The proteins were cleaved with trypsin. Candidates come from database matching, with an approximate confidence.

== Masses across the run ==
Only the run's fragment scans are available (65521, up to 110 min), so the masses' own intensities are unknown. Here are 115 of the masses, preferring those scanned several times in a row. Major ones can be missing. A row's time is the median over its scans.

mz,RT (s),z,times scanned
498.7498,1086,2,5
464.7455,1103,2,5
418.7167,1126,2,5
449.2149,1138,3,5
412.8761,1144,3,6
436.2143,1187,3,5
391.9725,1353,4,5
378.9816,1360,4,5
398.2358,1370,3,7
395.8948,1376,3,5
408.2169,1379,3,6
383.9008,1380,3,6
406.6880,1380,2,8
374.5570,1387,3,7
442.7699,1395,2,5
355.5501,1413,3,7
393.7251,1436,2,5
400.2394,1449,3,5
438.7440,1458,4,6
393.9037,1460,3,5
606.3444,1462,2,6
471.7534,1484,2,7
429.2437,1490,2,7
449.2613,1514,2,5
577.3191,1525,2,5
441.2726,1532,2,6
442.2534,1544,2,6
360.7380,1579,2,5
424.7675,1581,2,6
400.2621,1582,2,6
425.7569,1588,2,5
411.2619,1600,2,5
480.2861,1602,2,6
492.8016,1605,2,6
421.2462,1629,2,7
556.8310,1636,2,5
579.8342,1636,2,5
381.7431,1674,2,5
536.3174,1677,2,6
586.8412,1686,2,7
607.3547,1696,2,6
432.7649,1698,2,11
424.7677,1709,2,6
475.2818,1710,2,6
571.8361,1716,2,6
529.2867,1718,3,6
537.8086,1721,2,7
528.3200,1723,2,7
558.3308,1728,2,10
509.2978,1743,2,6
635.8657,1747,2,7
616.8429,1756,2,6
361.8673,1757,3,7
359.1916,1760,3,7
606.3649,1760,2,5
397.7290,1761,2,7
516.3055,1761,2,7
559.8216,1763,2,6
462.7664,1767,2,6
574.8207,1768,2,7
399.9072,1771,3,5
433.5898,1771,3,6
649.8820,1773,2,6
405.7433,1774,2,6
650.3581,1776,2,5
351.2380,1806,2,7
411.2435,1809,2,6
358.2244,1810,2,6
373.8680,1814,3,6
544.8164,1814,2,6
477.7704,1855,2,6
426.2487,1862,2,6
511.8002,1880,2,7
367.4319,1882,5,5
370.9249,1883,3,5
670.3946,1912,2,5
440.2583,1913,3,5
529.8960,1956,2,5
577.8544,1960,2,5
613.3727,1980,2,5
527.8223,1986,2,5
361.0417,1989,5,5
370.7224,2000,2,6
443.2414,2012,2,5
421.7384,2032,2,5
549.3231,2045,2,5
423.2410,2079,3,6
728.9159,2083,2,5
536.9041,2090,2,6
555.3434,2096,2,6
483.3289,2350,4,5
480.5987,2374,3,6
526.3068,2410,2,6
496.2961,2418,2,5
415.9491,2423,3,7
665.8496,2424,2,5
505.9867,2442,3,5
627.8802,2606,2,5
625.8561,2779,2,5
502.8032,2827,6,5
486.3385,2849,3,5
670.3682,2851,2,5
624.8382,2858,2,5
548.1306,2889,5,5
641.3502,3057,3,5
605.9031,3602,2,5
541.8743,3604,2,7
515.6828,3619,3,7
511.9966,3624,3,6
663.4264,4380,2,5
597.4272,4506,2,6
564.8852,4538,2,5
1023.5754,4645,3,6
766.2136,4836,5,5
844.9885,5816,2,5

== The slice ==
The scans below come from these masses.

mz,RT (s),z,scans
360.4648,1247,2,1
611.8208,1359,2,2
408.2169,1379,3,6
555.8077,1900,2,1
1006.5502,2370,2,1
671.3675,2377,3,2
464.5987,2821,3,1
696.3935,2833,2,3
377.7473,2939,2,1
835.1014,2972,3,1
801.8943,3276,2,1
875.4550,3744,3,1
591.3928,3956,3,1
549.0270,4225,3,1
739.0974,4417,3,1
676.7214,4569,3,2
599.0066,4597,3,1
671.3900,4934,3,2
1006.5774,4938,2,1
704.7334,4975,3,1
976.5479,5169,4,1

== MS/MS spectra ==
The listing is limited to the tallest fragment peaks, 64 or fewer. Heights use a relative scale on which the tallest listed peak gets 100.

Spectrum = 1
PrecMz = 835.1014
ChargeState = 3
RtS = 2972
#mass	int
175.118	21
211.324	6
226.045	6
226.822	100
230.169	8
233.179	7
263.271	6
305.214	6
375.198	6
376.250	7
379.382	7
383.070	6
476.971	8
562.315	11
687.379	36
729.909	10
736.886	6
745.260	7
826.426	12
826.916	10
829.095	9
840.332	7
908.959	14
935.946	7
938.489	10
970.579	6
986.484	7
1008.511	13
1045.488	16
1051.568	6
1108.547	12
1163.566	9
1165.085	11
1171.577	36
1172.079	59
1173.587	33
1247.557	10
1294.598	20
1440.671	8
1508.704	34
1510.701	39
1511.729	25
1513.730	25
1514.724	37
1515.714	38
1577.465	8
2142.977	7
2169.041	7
First choice: [TMTpro]-NLYK[TMTpro]ESDENDAQIAER, fairly confident
Interpreted peaks:
- y1, 175.118
- y3, 375.198
- y6, 687.379
- y9, 1045.488
- y11, 1247.557
- y14++, 986.484
- b7++, 729.909
- b10++, 908.959
- b12++, 1008.511
- b15++, 1165.085
- precursor-H2O+++, 829.095
- tag ion, 305.214

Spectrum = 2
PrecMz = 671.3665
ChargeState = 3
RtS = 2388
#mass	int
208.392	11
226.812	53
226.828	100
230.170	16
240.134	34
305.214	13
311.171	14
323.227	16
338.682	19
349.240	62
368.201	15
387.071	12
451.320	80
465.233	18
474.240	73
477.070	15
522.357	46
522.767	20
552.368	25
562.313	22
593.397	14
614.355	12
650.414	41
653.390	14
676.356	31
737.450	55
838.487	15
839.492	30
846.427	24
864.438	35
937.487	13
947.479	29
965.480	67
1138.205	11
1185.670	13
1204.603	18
First choice: [TMTpro]-EGAGGSTTPAAASGAAK[TMTpro], confident
Interpreted peaks:
- y1, 451.320
- y2, 522.357
- y3, 593.397
- y4, 650.414
- y5, 737.450
- b3, 562.313
- b5, 676.356
- b7, 864.438
- b8, 965.480
- b11, 1204.603
- b7-H2O, 846.427
- b8-H2O, 947.479
- a8, 937.487
- PAA internal, 240.134
- PAAA internal, 311.171
- tag ion, 305.214

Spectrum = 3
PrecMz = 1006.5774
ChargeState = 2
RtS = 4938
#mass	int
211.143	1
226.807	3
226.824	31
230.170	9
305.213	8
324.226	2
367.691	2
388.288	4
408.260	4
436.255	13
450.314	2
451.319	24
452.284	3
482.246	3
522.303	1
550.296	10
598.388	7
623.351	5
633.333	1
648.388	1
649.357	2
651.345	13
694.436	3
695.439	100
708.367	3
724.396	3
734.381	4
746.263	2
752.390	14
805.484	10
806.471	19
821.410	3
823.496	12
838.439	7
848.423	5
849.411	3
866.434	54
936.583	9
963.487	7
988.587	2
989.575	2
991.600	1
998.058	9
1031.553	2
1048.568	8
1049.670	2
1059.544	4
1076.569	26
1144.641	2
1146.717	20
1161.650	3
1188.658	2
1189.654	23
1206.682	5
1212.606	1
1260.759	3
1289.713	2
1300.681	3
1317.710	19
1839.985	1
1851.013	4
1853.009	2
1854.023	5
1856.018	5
First choice: [TMTpro]-MNTTNPLLQPFK[TMTpro], confident
Interpreted peaks:
- y1, 451.319
- y2, 598.388
- y3, 695.439
- y4, 823.496
- y5, 936.583
- y6, 1049.670
- y7, 1146.717
- y8, 1260.759
- b1, 436.255
- b2, 550.296
- b3, 651.345
- b4, 752.390
- b5, 866.434
- b6, 963.487
- b7, 1076.569
- b8, 1189.654
- b9, 1317.710
- y4-H2O, 805.484
- y4-NH3, 806.471
- b3-H2O, 633.333
- b4-H2O, 734.381
- b5-H2O, 848.423
- b5-NH3, 849.411
- b7-NH3, 1059.544
- b9-NH3, 1300.681
- a1, 408.260
- a2, 522.303
- a3, 623.351
- a4, 724.396
- a5, 838.439
- a7, 1048.568
- a9, 1289.713
- precursor-NH3++, 998.058
- PL internal, 211.143
- PLL internal, 324.226
- PLLQ internal, 452.284
- tag ion, 305.213

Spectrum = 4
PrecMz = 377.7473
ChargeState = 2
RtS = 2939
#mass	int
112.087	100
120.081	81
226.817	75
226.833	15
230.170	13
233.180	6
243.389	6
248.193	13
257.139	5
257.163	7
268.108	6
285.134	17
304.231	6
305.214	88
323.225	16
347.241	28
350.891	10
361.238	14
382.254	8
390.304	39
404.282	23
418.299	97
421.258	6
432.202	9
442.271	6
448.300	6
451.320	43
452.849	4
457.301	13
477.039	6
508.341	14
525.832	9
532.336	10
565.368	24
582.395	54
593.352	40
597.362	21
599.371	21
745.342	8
First choice: no reliable match

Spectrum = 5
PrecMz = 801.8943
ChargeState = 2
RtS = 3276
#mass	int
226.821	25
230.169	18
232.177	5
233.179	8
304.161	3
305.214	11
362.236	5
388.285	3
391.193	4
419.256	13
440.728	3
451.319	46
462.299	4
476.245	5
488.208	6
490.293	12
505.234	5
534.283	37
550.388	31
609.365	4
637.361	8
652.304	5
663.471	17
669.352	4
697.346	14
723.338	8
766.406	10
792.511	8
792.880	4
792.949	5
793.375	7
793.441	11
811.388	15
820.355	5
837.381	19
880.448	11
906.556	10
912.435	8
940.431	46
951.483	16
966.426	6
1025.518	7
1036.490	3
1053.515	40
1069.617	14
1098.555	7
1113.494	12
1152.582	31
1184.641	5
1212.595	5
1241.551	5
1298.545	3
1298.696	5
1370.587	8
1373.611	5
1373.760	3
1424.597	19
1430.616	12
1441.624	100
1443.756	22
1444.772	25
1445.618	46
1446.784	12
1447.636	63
First choice: [TMTpro]-GQFENAFNSER, confident
Interpreted peaks:
- y2, 304.161
- y3, 391.193
- y4, 505.234
- y5, 652.304
- y6, 723.338
- y7, 837.381
- y8, 966.426
- y9, 1113.494
- y10, 1241.551
- b1, 362.236
- b2, 490.293
- b3, 637.361
- b4, 766.406
- b5, 880.448
- b6, 951.483
- b7, 1098.555
- b8, 1212.595
- y4-NH3, 488.208
- y7-NH3, 820.355
- a2, 462.299
- a3, 609.365
- precursor-NH3++, 793.375
- tag ion, 305.214

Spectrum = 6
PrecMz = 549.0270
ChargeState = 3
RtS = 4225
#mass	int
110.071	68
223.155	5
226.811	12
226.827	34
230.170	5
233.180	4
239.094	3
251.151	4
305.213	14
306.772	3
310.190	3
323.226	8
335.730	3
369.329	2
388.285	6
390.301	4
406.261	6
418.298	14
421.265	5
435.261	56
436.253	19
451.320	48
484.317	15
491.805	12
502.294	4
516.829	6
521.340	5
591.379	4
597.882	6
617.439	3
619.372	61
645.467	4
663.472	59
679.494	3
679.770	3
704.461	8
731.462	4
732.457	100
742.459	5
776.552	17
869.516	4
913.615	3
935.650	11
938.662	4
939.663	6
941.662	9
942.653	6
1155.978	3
First choice: [TMTpro]-TAAALHILVK[TMTpro], confident
Interpreted peaks:
- y1, 451.320
- y3, 663.472
- y4, 776.552
- y5, 913.615
- b1, 406.261
- b4, 619.372
- b5, 732.457
- b6, 869.516
- b6++, 435.261
- b7++, 491.805
- b9++, 597.882
- a4, 591.379
- a5, 704.461
- LH-CO internal, 223.155
- LH internal, 251.151
- immonium H, 110.071
- tag ion, 305.213

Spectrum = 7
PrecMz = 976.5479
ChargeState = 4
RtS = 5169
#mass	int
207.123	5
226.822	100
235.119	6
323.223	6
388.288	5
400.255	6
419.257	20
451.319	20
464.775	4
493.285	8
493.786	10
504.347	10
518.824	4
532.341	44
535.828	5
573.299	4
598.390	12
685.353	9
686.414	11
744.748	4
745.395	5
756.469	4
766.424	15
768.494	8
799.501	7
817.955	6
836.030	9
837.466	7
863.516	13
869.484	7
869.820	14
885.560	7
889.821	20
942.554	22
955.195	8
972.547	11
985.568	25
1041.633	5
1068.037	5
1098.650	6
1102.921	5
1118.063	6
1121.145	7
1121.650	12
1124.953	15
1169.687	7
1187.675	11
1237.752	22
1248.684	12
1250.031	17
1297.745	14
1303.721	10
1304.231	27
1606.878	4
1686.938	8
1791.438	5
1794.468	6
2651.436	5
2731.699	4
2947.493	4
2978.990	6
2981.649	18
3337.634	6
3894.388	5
First choice: [TMTpro]-NIPGLEGIAQPHMGWNDVK[TMTpro]PVVSSGLFK[TMTpro], confident
Interpreted peaks:
- y1, 451.319
- y2, 598.390
- y4, 768.494
- y6, 942.554
- y7, 1041.633
- y9, 1237.752
- y15++, 1121.145
- y18++, 1303.721
- y18+++, 869.484
- b1, 419.257
- b2, 532.341
- b4, 686.414
- b5, 799.501
- b7, 985.568
- b8, 1098.650
- b9, 1169.687
- b10, 1297.745
- b12++, 766.424
- b17++, 1068.037
- a2, 504.347
- y18+++ isotope, 869.820
- y15++ isotope, 1121.650
- y18++ isotope, 1304.231

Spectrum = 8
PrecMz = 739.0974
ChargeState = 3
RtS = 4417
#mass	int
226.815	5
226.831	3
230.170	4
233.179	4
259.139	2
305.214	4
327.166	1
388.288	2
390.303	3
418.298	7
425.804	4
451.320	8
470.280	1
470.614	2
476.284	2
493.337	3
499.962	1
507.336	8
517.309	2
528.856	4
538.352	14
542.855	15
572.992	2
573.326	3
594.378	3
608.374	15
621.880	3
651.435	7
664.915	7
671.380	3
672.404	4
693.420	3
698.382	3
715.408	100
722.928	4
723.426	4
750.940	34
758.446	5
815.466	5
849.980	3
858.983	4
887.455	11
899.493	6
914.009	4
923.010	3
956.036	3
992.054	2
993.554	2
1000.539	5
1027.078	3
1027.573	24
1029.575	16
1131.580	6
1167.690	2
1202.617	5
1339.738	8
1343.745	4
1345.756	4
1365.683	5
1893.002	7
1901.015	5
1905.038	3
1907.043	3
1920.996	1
First choice: [TMTpro]-IK[TMTpro]YAMIGDPTGALTR, confident
Interpreted peaks:
- y5, 517.309
- y7, 715.408
- y9, 887.455
- y10, 1000.539
- y11, 1131.580
- y12, 1202.617
- y13, 1365.683
- y14++, 899.493
- b1, 418.298
- b2++, 425.804
- b3++, 507.336
- b4++, 542.855
- b5++, 608.374
- b6++, 664.915
- b7++, 693.420
- b8++, 750.940
- y2-NH3, 259.139
- y7-NH3, 698.382
- a1, 390.303
- PTGA internal, 327.166
- tag ion, 305.214

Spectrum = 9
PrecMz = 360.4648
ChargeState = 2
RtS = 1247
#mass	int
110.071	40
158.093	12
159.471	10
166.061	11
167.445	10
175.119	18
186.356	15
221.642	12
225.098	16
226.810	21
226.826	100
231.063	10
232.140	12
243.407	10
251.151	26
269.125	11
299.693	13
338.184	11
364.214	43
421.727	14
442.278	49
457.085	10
First choice: not identified

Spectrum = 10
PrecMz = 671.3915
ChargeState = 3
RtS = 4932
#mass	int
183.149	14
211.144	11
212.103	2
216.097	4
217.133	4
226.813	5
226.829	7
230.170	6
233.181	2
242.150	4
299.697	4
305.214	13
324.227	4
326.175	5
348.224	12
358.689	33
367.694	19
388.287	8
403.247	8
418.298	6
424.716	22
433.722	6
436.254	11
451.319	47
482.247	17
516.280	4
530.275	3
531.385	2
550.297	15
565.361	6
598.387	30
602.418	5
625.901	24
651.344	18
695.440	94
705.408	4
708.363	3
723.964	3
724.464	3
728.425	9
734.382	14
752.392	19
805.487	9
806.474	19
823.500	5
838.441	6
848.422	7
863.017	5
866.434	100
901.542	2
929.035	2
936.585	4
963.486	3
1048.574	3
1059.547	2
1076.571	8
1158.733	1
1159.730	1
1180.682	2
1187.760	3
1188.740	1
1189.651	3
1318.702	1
The same neutral mass as scan 3, at another charge and at about the same time. Recurring here: scan 3's b6, b7, b8, y1, y2, y3, y4 and y5.
First choice: [TMTpro]-MNTTNPLLQPFK[TMTpro], fairly confident
Interpreted peaks:
- y1, 451.319
- y2, 598.387
- y2++, 299.697
- y3, 695.440
- y3++, 348.224
- y4, 823.500
- y5, 936.585
- b1, 436.254
- b2, 550.297
- b3, 651.344
- b4, 752.392
- b5, 866.434
- b6, 963.486
- b7, 1076.571
- b8, 1189.651
- y4-H2O, 805.487
- y4-NH3, 806.474
- b4-H2O, 734.382
- b5-H2O, 848.422
- b7-NH3, 1059.547
- a5, 838.441
- a7, 1048.574
- PL-CO internal, 183.149
- PL internal, 211.144
- NP internal, 212.103
- NT internal, 216.097
- LQ internal, 242.150
- PLL internal, 324.227
- tag ion, 305.214

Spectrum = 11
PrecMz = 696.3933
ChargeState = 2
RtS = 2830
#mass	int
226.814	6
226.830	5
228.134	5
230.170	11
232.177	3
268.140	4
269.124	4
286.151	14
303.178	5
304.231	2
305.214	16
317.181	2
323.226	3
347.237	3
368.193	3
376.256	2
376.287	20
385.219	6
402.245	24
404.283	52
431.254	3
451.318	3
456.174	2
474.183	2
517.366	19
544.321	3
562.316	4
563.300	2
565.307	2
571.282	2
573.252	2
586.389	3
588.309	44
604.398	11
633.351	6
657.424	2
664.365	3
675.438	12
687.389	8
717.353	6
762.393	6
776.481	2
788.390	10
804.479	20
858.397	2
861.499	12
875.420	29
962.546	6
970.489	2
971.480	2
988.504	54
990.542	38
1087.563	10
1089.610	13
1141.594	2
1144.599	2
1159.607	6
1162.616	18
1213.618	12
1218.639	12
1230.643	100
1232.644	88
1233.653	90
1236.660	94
First choice: [TMTpro]-VISAEGEVQR, confident
Interpreted peaks:
- y2, 303.178
- y3, 402.245
- y5, 588.309
- y6, 717.353
- y7, 788.390
- y8, 875.420
- y9, 988.504
- b1, 404.283
- b2, 517.366
- b3, 604.398
- b4, 675.438
- b5, 804.479
- b6, 861.499
- b7, 990.542
- b8, 1089.610
- y2-NH3, 286.151
- y3-NH3, 385.219
- y5-NH3, 571.282
- y8-NH3, 858.397
- y9-H2O, 970.489
- y9-NH3, 971.480
- b3-H2O, 586.389
- b4-H2O, 657.424
- a1, 376.287
- a5, 776.481
- a7, 962.546
- precursor-H2O++, 687.389
- VQ internal, 228.134
- tag ion, 305.214

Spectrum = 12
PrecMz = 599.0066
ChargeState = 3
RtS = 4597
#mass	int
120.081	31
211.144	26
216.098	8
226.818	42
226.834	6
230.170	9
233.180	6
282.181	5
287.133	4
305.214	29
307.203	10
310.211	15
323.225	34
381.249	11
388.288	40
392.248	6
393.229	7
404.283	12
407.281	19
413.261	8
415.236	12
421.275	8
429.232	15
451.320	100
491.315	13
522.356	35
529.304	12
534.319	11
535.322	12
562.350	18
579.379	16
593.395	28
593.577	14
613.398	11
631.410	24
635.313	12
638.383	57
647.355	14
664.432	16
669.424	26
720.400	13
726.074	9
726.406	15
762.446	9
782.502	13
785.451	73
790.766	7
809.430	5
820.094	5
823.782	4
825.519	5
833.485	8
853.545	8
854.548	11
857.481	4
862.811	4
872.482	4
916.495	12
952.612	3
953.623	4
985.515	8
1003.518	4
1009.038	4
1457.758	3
First choice: [TMTpro]-SVFFMSQAAAK[TMTpro], confident
Interpreted peaks:
- y1, 451.320
- y2, 522.356
- y3, 593.395
- y4, 664.432
- b1, 392.248
- b2, 491.315
- b3, 638.383
- b4, 785.451
- b5, 916.495
- b6, 1003.518
- b6-H2O, 985.515
- SQA internal, 287.133
- immonium F, 120.081
- tag ion, 305.214

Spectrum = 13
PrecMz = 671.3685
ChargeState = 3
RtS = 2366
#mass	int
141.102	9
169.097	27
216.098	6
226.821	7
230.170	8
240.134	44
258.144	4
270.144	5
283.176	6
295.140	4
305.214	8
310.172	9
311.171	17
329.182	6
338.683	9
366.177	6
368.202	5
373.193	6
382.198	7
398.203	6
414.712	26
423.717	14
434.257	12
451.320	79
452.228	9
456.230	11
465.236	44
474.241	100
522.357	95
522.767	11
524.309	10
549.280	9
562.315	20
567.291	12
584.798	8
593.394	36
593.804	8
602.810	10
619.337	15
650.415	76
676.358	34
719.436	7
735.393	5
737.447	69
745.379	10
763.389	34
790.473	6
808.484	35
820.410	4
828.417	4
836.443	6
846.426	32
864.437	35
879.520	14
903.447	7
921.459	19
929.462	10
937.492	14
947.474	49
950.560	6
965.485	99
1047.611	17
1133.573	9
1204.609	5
The same precursor as scan 2 and at about the same time. Recurring here: scan 2's b7, b8, b11, y1, y2, y3, y4 and y5.
First choice: [TMTpro]-EGAGGSTTPAAASGAAK[TMTpro], confident
Interpreted peaks:
- y1, 451.320
- y2, 522.357
- y3, 593.394
- y4, 650.415
- y5, 737.447
- y6, 808.484
- y7, 879.520
- y8, 950.560
- y9, 1047.611
- y9++, 524.309
- b1, 434.257
- b3, 562.315
- b4, 619.337
- b5, 676.358
- b6, 763.389
- b7, 864.437
- b8, 965.485
- b10, 1133.573
- b11, 1204.609
- y5-H2O, 719.436
- y6-H2O, 790.473
- b6-H2O, 745.379
- b7-H2O, 846.426
- b8-H2O, 947.474
- a6, 735.393
- a7, 836.443
- a8, 937.492
- PA-CO internal, 141.102
- PA internal, 169.097
- ASG internal, 216.098
- PAA internal, 240.134
- TPA internal, 270.144
- PAAA internal, 311.171
- PAAAS internal, 398.203
- tag ion, 305.214

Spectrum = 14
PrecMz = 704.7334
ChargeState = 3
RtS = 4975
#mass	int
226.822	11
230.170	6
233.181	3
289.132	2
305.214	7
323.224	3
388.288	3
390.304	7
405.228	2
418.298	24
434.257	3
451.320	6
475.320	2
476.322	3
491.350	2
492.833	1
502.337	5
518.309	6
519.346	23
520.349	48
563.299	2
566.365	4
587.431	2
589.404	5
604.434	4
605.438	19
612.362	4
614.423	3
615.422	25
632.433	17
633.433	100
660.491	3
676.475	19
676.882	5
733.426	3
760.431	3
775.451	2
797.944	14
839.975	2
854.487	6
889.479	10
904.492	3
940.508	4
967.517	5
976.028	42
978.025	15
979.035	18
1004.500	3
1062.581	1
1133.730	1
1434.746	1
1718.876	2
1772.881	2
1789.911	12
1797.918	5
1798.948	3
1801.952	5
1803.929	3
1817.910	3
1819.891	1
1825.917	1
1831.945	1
First choice: [TMTpro]-EELK[TMTpro]DELEIVMR, fairly confident
Interpreted peaks:
- y3, 405.228
- y4, 518.309
- y6, 760.431
- y7, 889.479
- y8, 1004.500
- y10++, 775.451
- y11++, 839.975
- b1, 434.257
- b2, 563.299
- b5++, 612.362
- b6++, 676.882
- b7++, 733.426
- b8++, 797.944
- b9++, 854.487
- y2-NH3, 289.132
- tag ion, 305.214

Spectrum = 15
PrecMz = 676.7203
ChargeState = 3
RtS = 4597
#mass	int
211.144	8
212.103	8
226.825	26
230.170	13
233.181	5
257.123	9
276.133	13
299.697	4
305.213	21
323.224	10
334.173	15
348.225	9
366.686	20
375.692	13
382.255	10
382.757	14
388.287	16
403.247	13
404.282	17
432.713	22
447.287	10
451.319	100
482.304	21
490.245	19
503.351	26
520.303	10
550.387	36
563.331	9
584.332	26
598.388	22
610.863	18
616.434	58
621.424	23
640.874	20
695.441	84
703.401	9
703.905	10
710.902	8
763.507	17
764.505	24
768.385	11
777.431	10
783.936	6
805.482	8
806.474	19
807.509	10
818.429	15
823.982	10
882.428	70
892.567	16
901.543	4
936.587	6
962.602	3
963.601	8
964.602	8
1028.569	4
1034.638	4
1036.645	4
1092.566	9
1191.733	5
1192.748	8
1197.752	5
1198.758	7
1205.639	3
Against scan 10, the neutral mass is about 15.99 Da heavier. Shared peaks include scan 10's y1, y2, y2++, y3, y3++ and y5. Moved by the same mass: that scan's b4 to 768.385, b5 to 882.428, b7 to 1092.566, b8 to 1205.639.
First choice: [TMTpro]-M[Oxidation]NTTNPLLQPFK[TMTpro], confident
Interpreted peaks:
- y1, 451.319
- y2, 598.388
- y2++, 299.697
- y3, 695.441
- y3++, 348.225
- y5, 936.587
- b4, 768.385
- b5, 882.428
- b7, 1092.566
- b8, 1205.639
- y4-NH3, 806.474
- b5-CH4SO, 818.429
- b7-CH4SO, 1028.569
- tag ion, 305.213
Another precursor seems to contribute: [TMTpro]-VVLFQAANANAAVK[TMTpro], charge 3, m/z 675.41; its peaks: b2 503.351, y2 550.387, b3 616.434, y3 621.424, b4 763.507, b6 962.602

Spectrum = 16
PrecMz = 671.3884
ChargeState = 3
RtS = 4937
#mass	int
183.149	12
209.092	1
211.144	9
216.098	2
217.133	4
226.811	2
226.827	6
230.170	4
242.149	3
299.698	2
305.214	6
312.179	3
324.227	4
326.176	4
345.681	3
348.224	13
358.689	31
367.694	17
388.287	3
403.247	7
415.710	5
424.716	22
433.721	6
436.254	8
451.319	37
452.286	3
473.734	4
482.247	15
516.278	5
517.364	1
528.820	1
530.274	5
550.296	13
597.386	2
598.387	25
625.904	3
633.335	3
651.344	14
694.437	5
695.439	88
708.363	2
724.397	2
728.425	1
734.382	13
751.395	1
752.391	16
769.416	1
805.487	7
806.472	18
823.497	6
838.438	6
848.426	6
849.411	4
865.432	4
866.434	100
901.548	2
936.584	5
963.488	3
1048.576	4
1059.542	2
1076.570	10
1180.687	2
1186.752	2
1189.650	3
Same neutral mass as scan 3, in a different charge state and at about the same time. The peaks in common include that scan's b6, b7, b8, y1, y2, y3, y4 and y5.
First choice: [TMTpro]-MNTTNPLLQPFK[TMTpro], confident
Interpreted peaks:
- y1, 451.319
- y2, 598.387
- y2++, 299.698
- y3, 695.439
- y3++, 348.224
- y4, 823.497
- y5, 936.584
- b1, 436.254
- b2, 550.296
- b3, 651.344
- b4, 752.391
- b5, 866.434
- b6, 963.488
- b7, 1076.570
- b8, 1189.650
- y4-H2O, 805.487
- y4-NH3, 806.472
- b3-H2O, 633.335
- b4-H2O, 734.382
- b5-H2O, 848.426
- b5-NH3, 849.411
- b7-NH3, 1059.542
- a4, 724.397
- a5, 838.438
- a7, 1048.576
- PL-CO internal, 183.149
- PL internal, 211.144
- NT internal, 216.098
- LQ internal, 242.149
- PLL internal, 324.227
- PLLQ internal, 452.286
- tag ion, 305.214

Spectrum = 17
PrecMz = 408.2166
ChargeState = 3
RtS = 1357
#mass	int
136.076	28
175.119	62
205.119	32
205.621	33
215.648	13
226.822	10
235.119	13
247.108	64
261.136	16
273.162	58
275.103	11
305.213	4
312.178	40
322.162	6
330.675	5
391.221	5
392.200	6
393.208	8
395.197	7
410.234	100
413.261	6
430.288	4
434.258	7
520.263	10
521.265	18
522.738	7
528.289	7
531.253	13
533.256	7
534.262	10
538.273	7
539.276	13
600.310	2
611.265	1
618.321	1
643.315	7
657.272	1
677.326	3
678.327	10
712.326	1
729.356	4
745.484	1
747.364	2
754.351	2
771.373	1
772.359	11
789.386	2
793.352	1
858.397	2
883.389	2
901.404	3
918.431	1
First choice: [TMTpro]-EEDDRVR, confident
Interpreted peaks:
- y1, 175.119
- y3, 430.288
- y3++, 215.648
- y4++, 273.162
- y5++, 330.675
- y6, 789.386
- y6++, 395.197
- b1, 434.258
- b3, 678.327
- b4, 793.352
- y3-NH3, 413.261
- y4-NH3, 528.289
- y5-NH3, 643.315
- y5-NH3++, 322.162
- y6-H2O, 771.373
- y6-NH3, 772.359
- tag ion, 305.213

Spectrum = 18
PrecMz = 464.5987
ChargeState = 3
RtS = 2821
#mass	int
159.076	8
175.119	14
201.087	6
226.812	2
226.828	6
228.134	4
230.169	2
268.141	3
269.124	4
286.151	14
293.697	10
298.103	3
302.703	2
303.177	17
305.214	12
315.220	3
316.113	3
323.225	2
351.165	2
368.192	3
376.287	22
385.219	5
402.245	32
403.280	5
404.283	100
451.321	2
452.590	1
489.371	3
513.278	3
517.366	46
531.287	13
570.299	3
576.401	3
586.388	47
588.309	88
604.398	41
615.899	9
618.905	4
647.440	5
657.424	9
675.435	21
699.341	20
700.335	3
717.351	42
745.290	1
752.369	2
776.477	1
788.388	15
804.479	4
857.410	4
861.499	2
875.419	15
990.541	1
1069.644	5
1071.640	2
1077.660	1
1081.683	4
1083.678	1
The same neutral mass as scan 11, in a different charge state and at about the same time. The peaks in common include that scan's b6, b7, y2, y3, y5, y6, y7 and y8.
First choice: [TMTpro]-VISAEGEVQR, confident
Interpreted peaks:
- y1, 175.119
- y2, 303.177
- y3, 402.245
- y4, 531.287
- y5, 588.309
- y6, 717.351
- y7, 788.388
- y8, 875.419
- b1, 404.283
- b2, 517.366
- b3, 604.398
- b4, 675.435
- b5, 804.479
- b6, 861.499
- b7, 990.541
- y2-NH3, 286.151
- y3-NH3, 385.219
- y4-H2O, 513.278
- y5-H2O, 570.299
- y6-H2O, 699.341
- y8-H2O, 857.410
- b3-H2O, 586.388
- b4-H2O, 657.424
- a1, 376.287
- a2, 489.371
- a3, 576.401
- a4, 647.440
- SA internal, 159.076
- AE internal, 201.087
- VQ internal, 228.134
- EGE-H2O internal, 298.103
- EGE internal, 316.113
- tag ion, 305.214

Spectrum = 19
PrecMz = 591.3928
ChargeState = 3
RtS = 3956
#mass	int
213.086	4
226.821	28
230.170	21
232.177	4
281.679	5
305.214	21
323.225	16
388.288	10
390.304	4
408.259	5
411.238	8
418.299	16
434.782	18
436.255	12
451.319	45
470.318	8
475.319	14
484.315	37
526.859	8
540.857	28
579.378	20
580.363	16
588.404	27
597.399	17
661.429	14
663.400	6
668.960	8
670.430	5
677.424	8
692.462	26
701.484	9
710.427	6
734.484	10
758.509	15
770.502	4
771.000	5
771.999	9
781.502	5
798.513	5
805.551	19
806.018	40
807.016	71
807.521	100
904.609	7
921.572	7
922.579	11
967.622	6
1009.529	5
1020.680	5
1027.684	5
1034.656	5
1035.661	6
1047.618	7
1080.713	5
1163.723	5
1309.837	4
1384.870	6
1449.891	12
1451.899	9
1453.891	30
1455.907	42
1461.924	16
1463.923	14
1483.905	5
First choice: [TMTpro]-MK[TMTpro]VILQK[TMTpro], confident
Interpreted peaks:
- y1, 451.319
- y2, 579.378
- y3, 692.462
- y4, 805.551
- y5, 904.609
- y6++, 668.960
- b1, 436.255
- b2++, 434.782
- b3, 967.622
- b3++, 484.315
- b4, 1080.713
- b4++, 540.857
- b5++, 597.399
- b6++, 661.429
- y2-NH3++, 281.679
- a1, 408.259
- tag ion, 305.214

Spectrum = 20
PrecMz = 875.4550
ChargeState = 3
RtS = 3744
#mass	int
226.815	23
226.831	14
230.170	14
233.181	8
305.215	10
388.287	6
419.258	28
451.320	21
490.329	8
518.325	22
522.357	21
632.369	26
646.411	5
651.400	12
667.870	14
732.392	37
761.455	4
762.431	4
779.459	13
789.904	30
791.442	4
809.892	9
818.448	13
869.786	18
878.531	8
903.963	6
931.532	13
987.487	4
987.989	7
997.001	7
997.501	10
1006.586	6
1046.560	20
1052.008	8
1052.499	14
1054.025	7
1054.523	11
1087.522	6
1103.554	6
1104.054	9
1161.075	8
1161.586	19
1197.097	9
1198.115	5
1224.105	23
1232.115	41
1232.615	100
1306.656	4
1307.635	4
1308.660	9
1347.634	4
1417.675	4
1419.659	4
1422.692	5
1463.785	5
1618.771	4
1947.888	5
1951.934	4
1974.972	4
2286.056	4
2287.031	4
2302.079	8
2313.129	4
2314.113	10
First choice: [TMTpro]-NVNWLDDEGRDQVQEAK[TMTpro], confident
Interpreted peaks:
- y1, 451.320
- y2, 522.357
- y3, 651.400
- y4, 779.459
- y5, 878.531
- y6, 1006.586
- y9++, 667.870
- y10, 1463.785
- y10++, 732.392
- y11++, 789.904
- y13++, 903.963
- y14++, 997.001
- y15++, 1054.025
- y16++, 1103.554
- b1, 419.258
- b2, 518.325
- b3, 632.369
- b4, 818.448
- b5, 931.532
- b6, 1046.560
- b7, 1161.586
- b11, 1618.771
- b11++, 809.892
- b14++, 987.487
- b15++, 1052.008
- b16++, 1087.522
- y4-H2O, 761.455
- y4-NH3, 762.431
- y14-H2O, 1974.972
- y14-H2O++, 987.989
- a2, 490.329
- precursor-NH3+++, 869.786
- tag ion, 305.215
- y14++ isotope, 997.501
- y15++ isotope, 1054.523
- y16++ isotope, 1104.054

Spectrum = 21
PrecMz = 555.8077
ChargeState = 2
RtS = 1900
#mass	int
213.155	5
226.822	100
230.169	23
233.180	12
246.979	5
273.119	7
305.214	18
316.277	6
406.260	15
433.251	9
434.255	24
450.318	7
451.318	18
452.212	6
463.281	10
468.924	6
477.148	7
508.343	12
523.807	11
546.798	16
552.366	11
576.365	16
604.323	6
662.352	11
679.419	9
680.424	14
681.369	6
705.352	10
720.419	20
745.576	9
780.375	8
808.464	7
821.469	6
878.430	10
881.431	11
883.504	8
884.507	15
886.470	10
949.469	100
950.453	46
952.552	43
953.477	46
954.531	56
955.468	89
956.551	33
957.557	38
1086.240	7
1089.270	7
First choice: [TMTpro]-TGLSGTDR, fairly confident
Interpreted peaks:
- y7, 705.352
- b1, 406.260
- b2, 463.281
- b3, 576.365
- b5, 720.419
- b6, 821.469
- y2-NH3, 273.119
- precursor-H2O++, 546.798
- tag ion, 305.214

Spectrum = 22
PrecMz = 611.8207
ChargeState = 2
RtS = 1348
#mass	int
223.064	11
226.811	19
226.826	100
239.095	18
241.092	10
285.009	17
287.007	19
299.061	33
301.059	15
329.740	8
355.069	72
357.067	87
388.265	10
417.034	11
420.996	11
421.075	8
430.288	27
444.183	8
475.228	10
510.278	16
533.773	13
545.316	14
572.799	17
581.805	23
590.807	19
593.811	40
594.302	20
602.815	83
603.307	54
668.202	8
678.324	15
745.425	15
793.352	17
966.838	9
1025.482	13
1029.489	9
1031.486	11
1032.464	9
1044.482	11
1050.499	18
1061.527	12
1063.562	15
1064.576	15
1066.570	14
The same neutral mass as scan 17, in a different charge state and at about the same time. The peaks in common include scan 17's b3, b4 and y3.
First choice: [TMTpro]-EEDDRVR, leaning
Interpreted peaks:
- y3, 430.288
- y4, 545.316
- b3, 678.324
- b4, 793.352
- b5++, 475.228
- b6-NH3, 1031.486
- precursor-H2O++, 602.815
- precursor-NH3++, 603.307

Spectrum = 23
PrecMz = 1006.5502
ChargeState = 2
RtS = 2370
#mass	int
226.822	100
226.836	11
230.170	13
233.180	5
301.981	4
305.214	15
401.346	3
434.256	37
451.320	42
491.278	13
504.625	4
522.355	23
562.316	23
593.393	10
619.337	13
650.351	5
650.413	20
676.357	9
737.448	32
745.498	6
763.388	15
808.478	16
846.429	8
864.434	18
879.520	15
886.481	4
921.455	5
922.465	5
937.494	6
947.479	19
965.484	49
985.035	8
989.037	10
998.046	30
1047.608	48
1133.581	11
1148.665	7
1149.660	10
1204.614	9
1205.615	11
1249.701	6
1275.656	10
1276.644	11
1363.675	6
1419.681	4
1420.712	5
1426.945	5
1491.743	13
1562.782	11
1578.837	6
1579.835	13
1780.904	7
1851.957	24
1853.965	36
Same neutral mass as scan 13, at another charge and at about the same time. Shared peaks include that scan's y1, y2, y3, y4, y5, y6, y7 and y9.
First choice: [TMTpro]-EGAGGSTTPAAASGAAK[TMTpro], confident
Interpreted peaks:
- y1, 451.320
- y2, 522.355
- y3, 593.393
- y4, 650.413
- y5, 737.448
- y6, 808.478
- y7, 879.520
- y9, 1047.608
- y10, 1148.665
- y11, 1249.701
- y16, 1578.837
- b1, 434.256
- b2, 491.278
- b3, 562.316
- b4, 619.337
- b5, 676.357
- b6, 763.388
- b7, 864.434
- b8, 965.484
- b10, 1133.581
- b11, 1204.614
- b12, 1275.656
- b7-H2O, 846.429
- b8-H2O, 947.479
- a8, 937.494
- tag ion, 305.214
- b11 isotope, 1205.615

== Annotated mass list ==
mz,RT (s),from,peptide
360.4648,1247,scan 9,no label
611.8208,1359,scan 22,[TMTpro]-EEDDRVR (uncertain)
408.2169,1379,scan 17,[TMTpro]-EEDDRVR
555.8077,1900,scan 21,[TMTpro]-TGLSGTDR
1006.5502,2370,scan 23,[TMTpro]-EGAGGSTTPAAASGAAK[TMTpro]
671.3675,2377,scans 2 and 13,[TMTpro]-EGAGGSTTPAAASGAAK[TMTpro]
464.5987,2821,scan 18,[TMTpro]-VISAEGEVQR
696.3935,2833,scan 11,[TMTpro]-VISAEGEVQR
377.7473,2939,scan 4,no label
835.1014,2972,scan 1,[TMTpro]-NLYK[TMTpro]ESDENDAQIAER
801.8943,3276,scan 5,[TMTpro]-GQFENAFNSER
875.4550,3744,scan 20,[TMTpro]-NVNWLDDEGRDQVQEAK[TMTpro]
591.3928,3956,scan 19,[TMTpro]-MK[TMTpro]VILQK[TMTpro]
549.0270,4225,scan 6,[TMTpro]-TAAALHILVK[TMTpro]
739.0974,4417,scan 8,[TMTpro]-IK[TMTpro]YAMIGDPTGALTR
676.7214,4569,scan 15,[TMTpro]-M[Oxidation]NTTNPLLQPFK[TMTpro]
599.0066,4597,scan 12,[TMTpro]-SVFFMSQAAAK[TMTpro]
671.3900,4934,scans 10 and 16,[TMTpro]-MNTTNPLLQPFK[TMTpro]
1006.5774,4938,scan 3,[TMTpro]-MNTTNPLLQPFK[TMTpro]
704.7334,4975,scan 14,[TMTpro]-EELK[TMTpro]DELEIVMR
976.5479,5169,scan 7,[TMTpro]-NIPGLEGIAQPHMGWNDVK[TMTpro]PVVSSGLFK[TMTpro]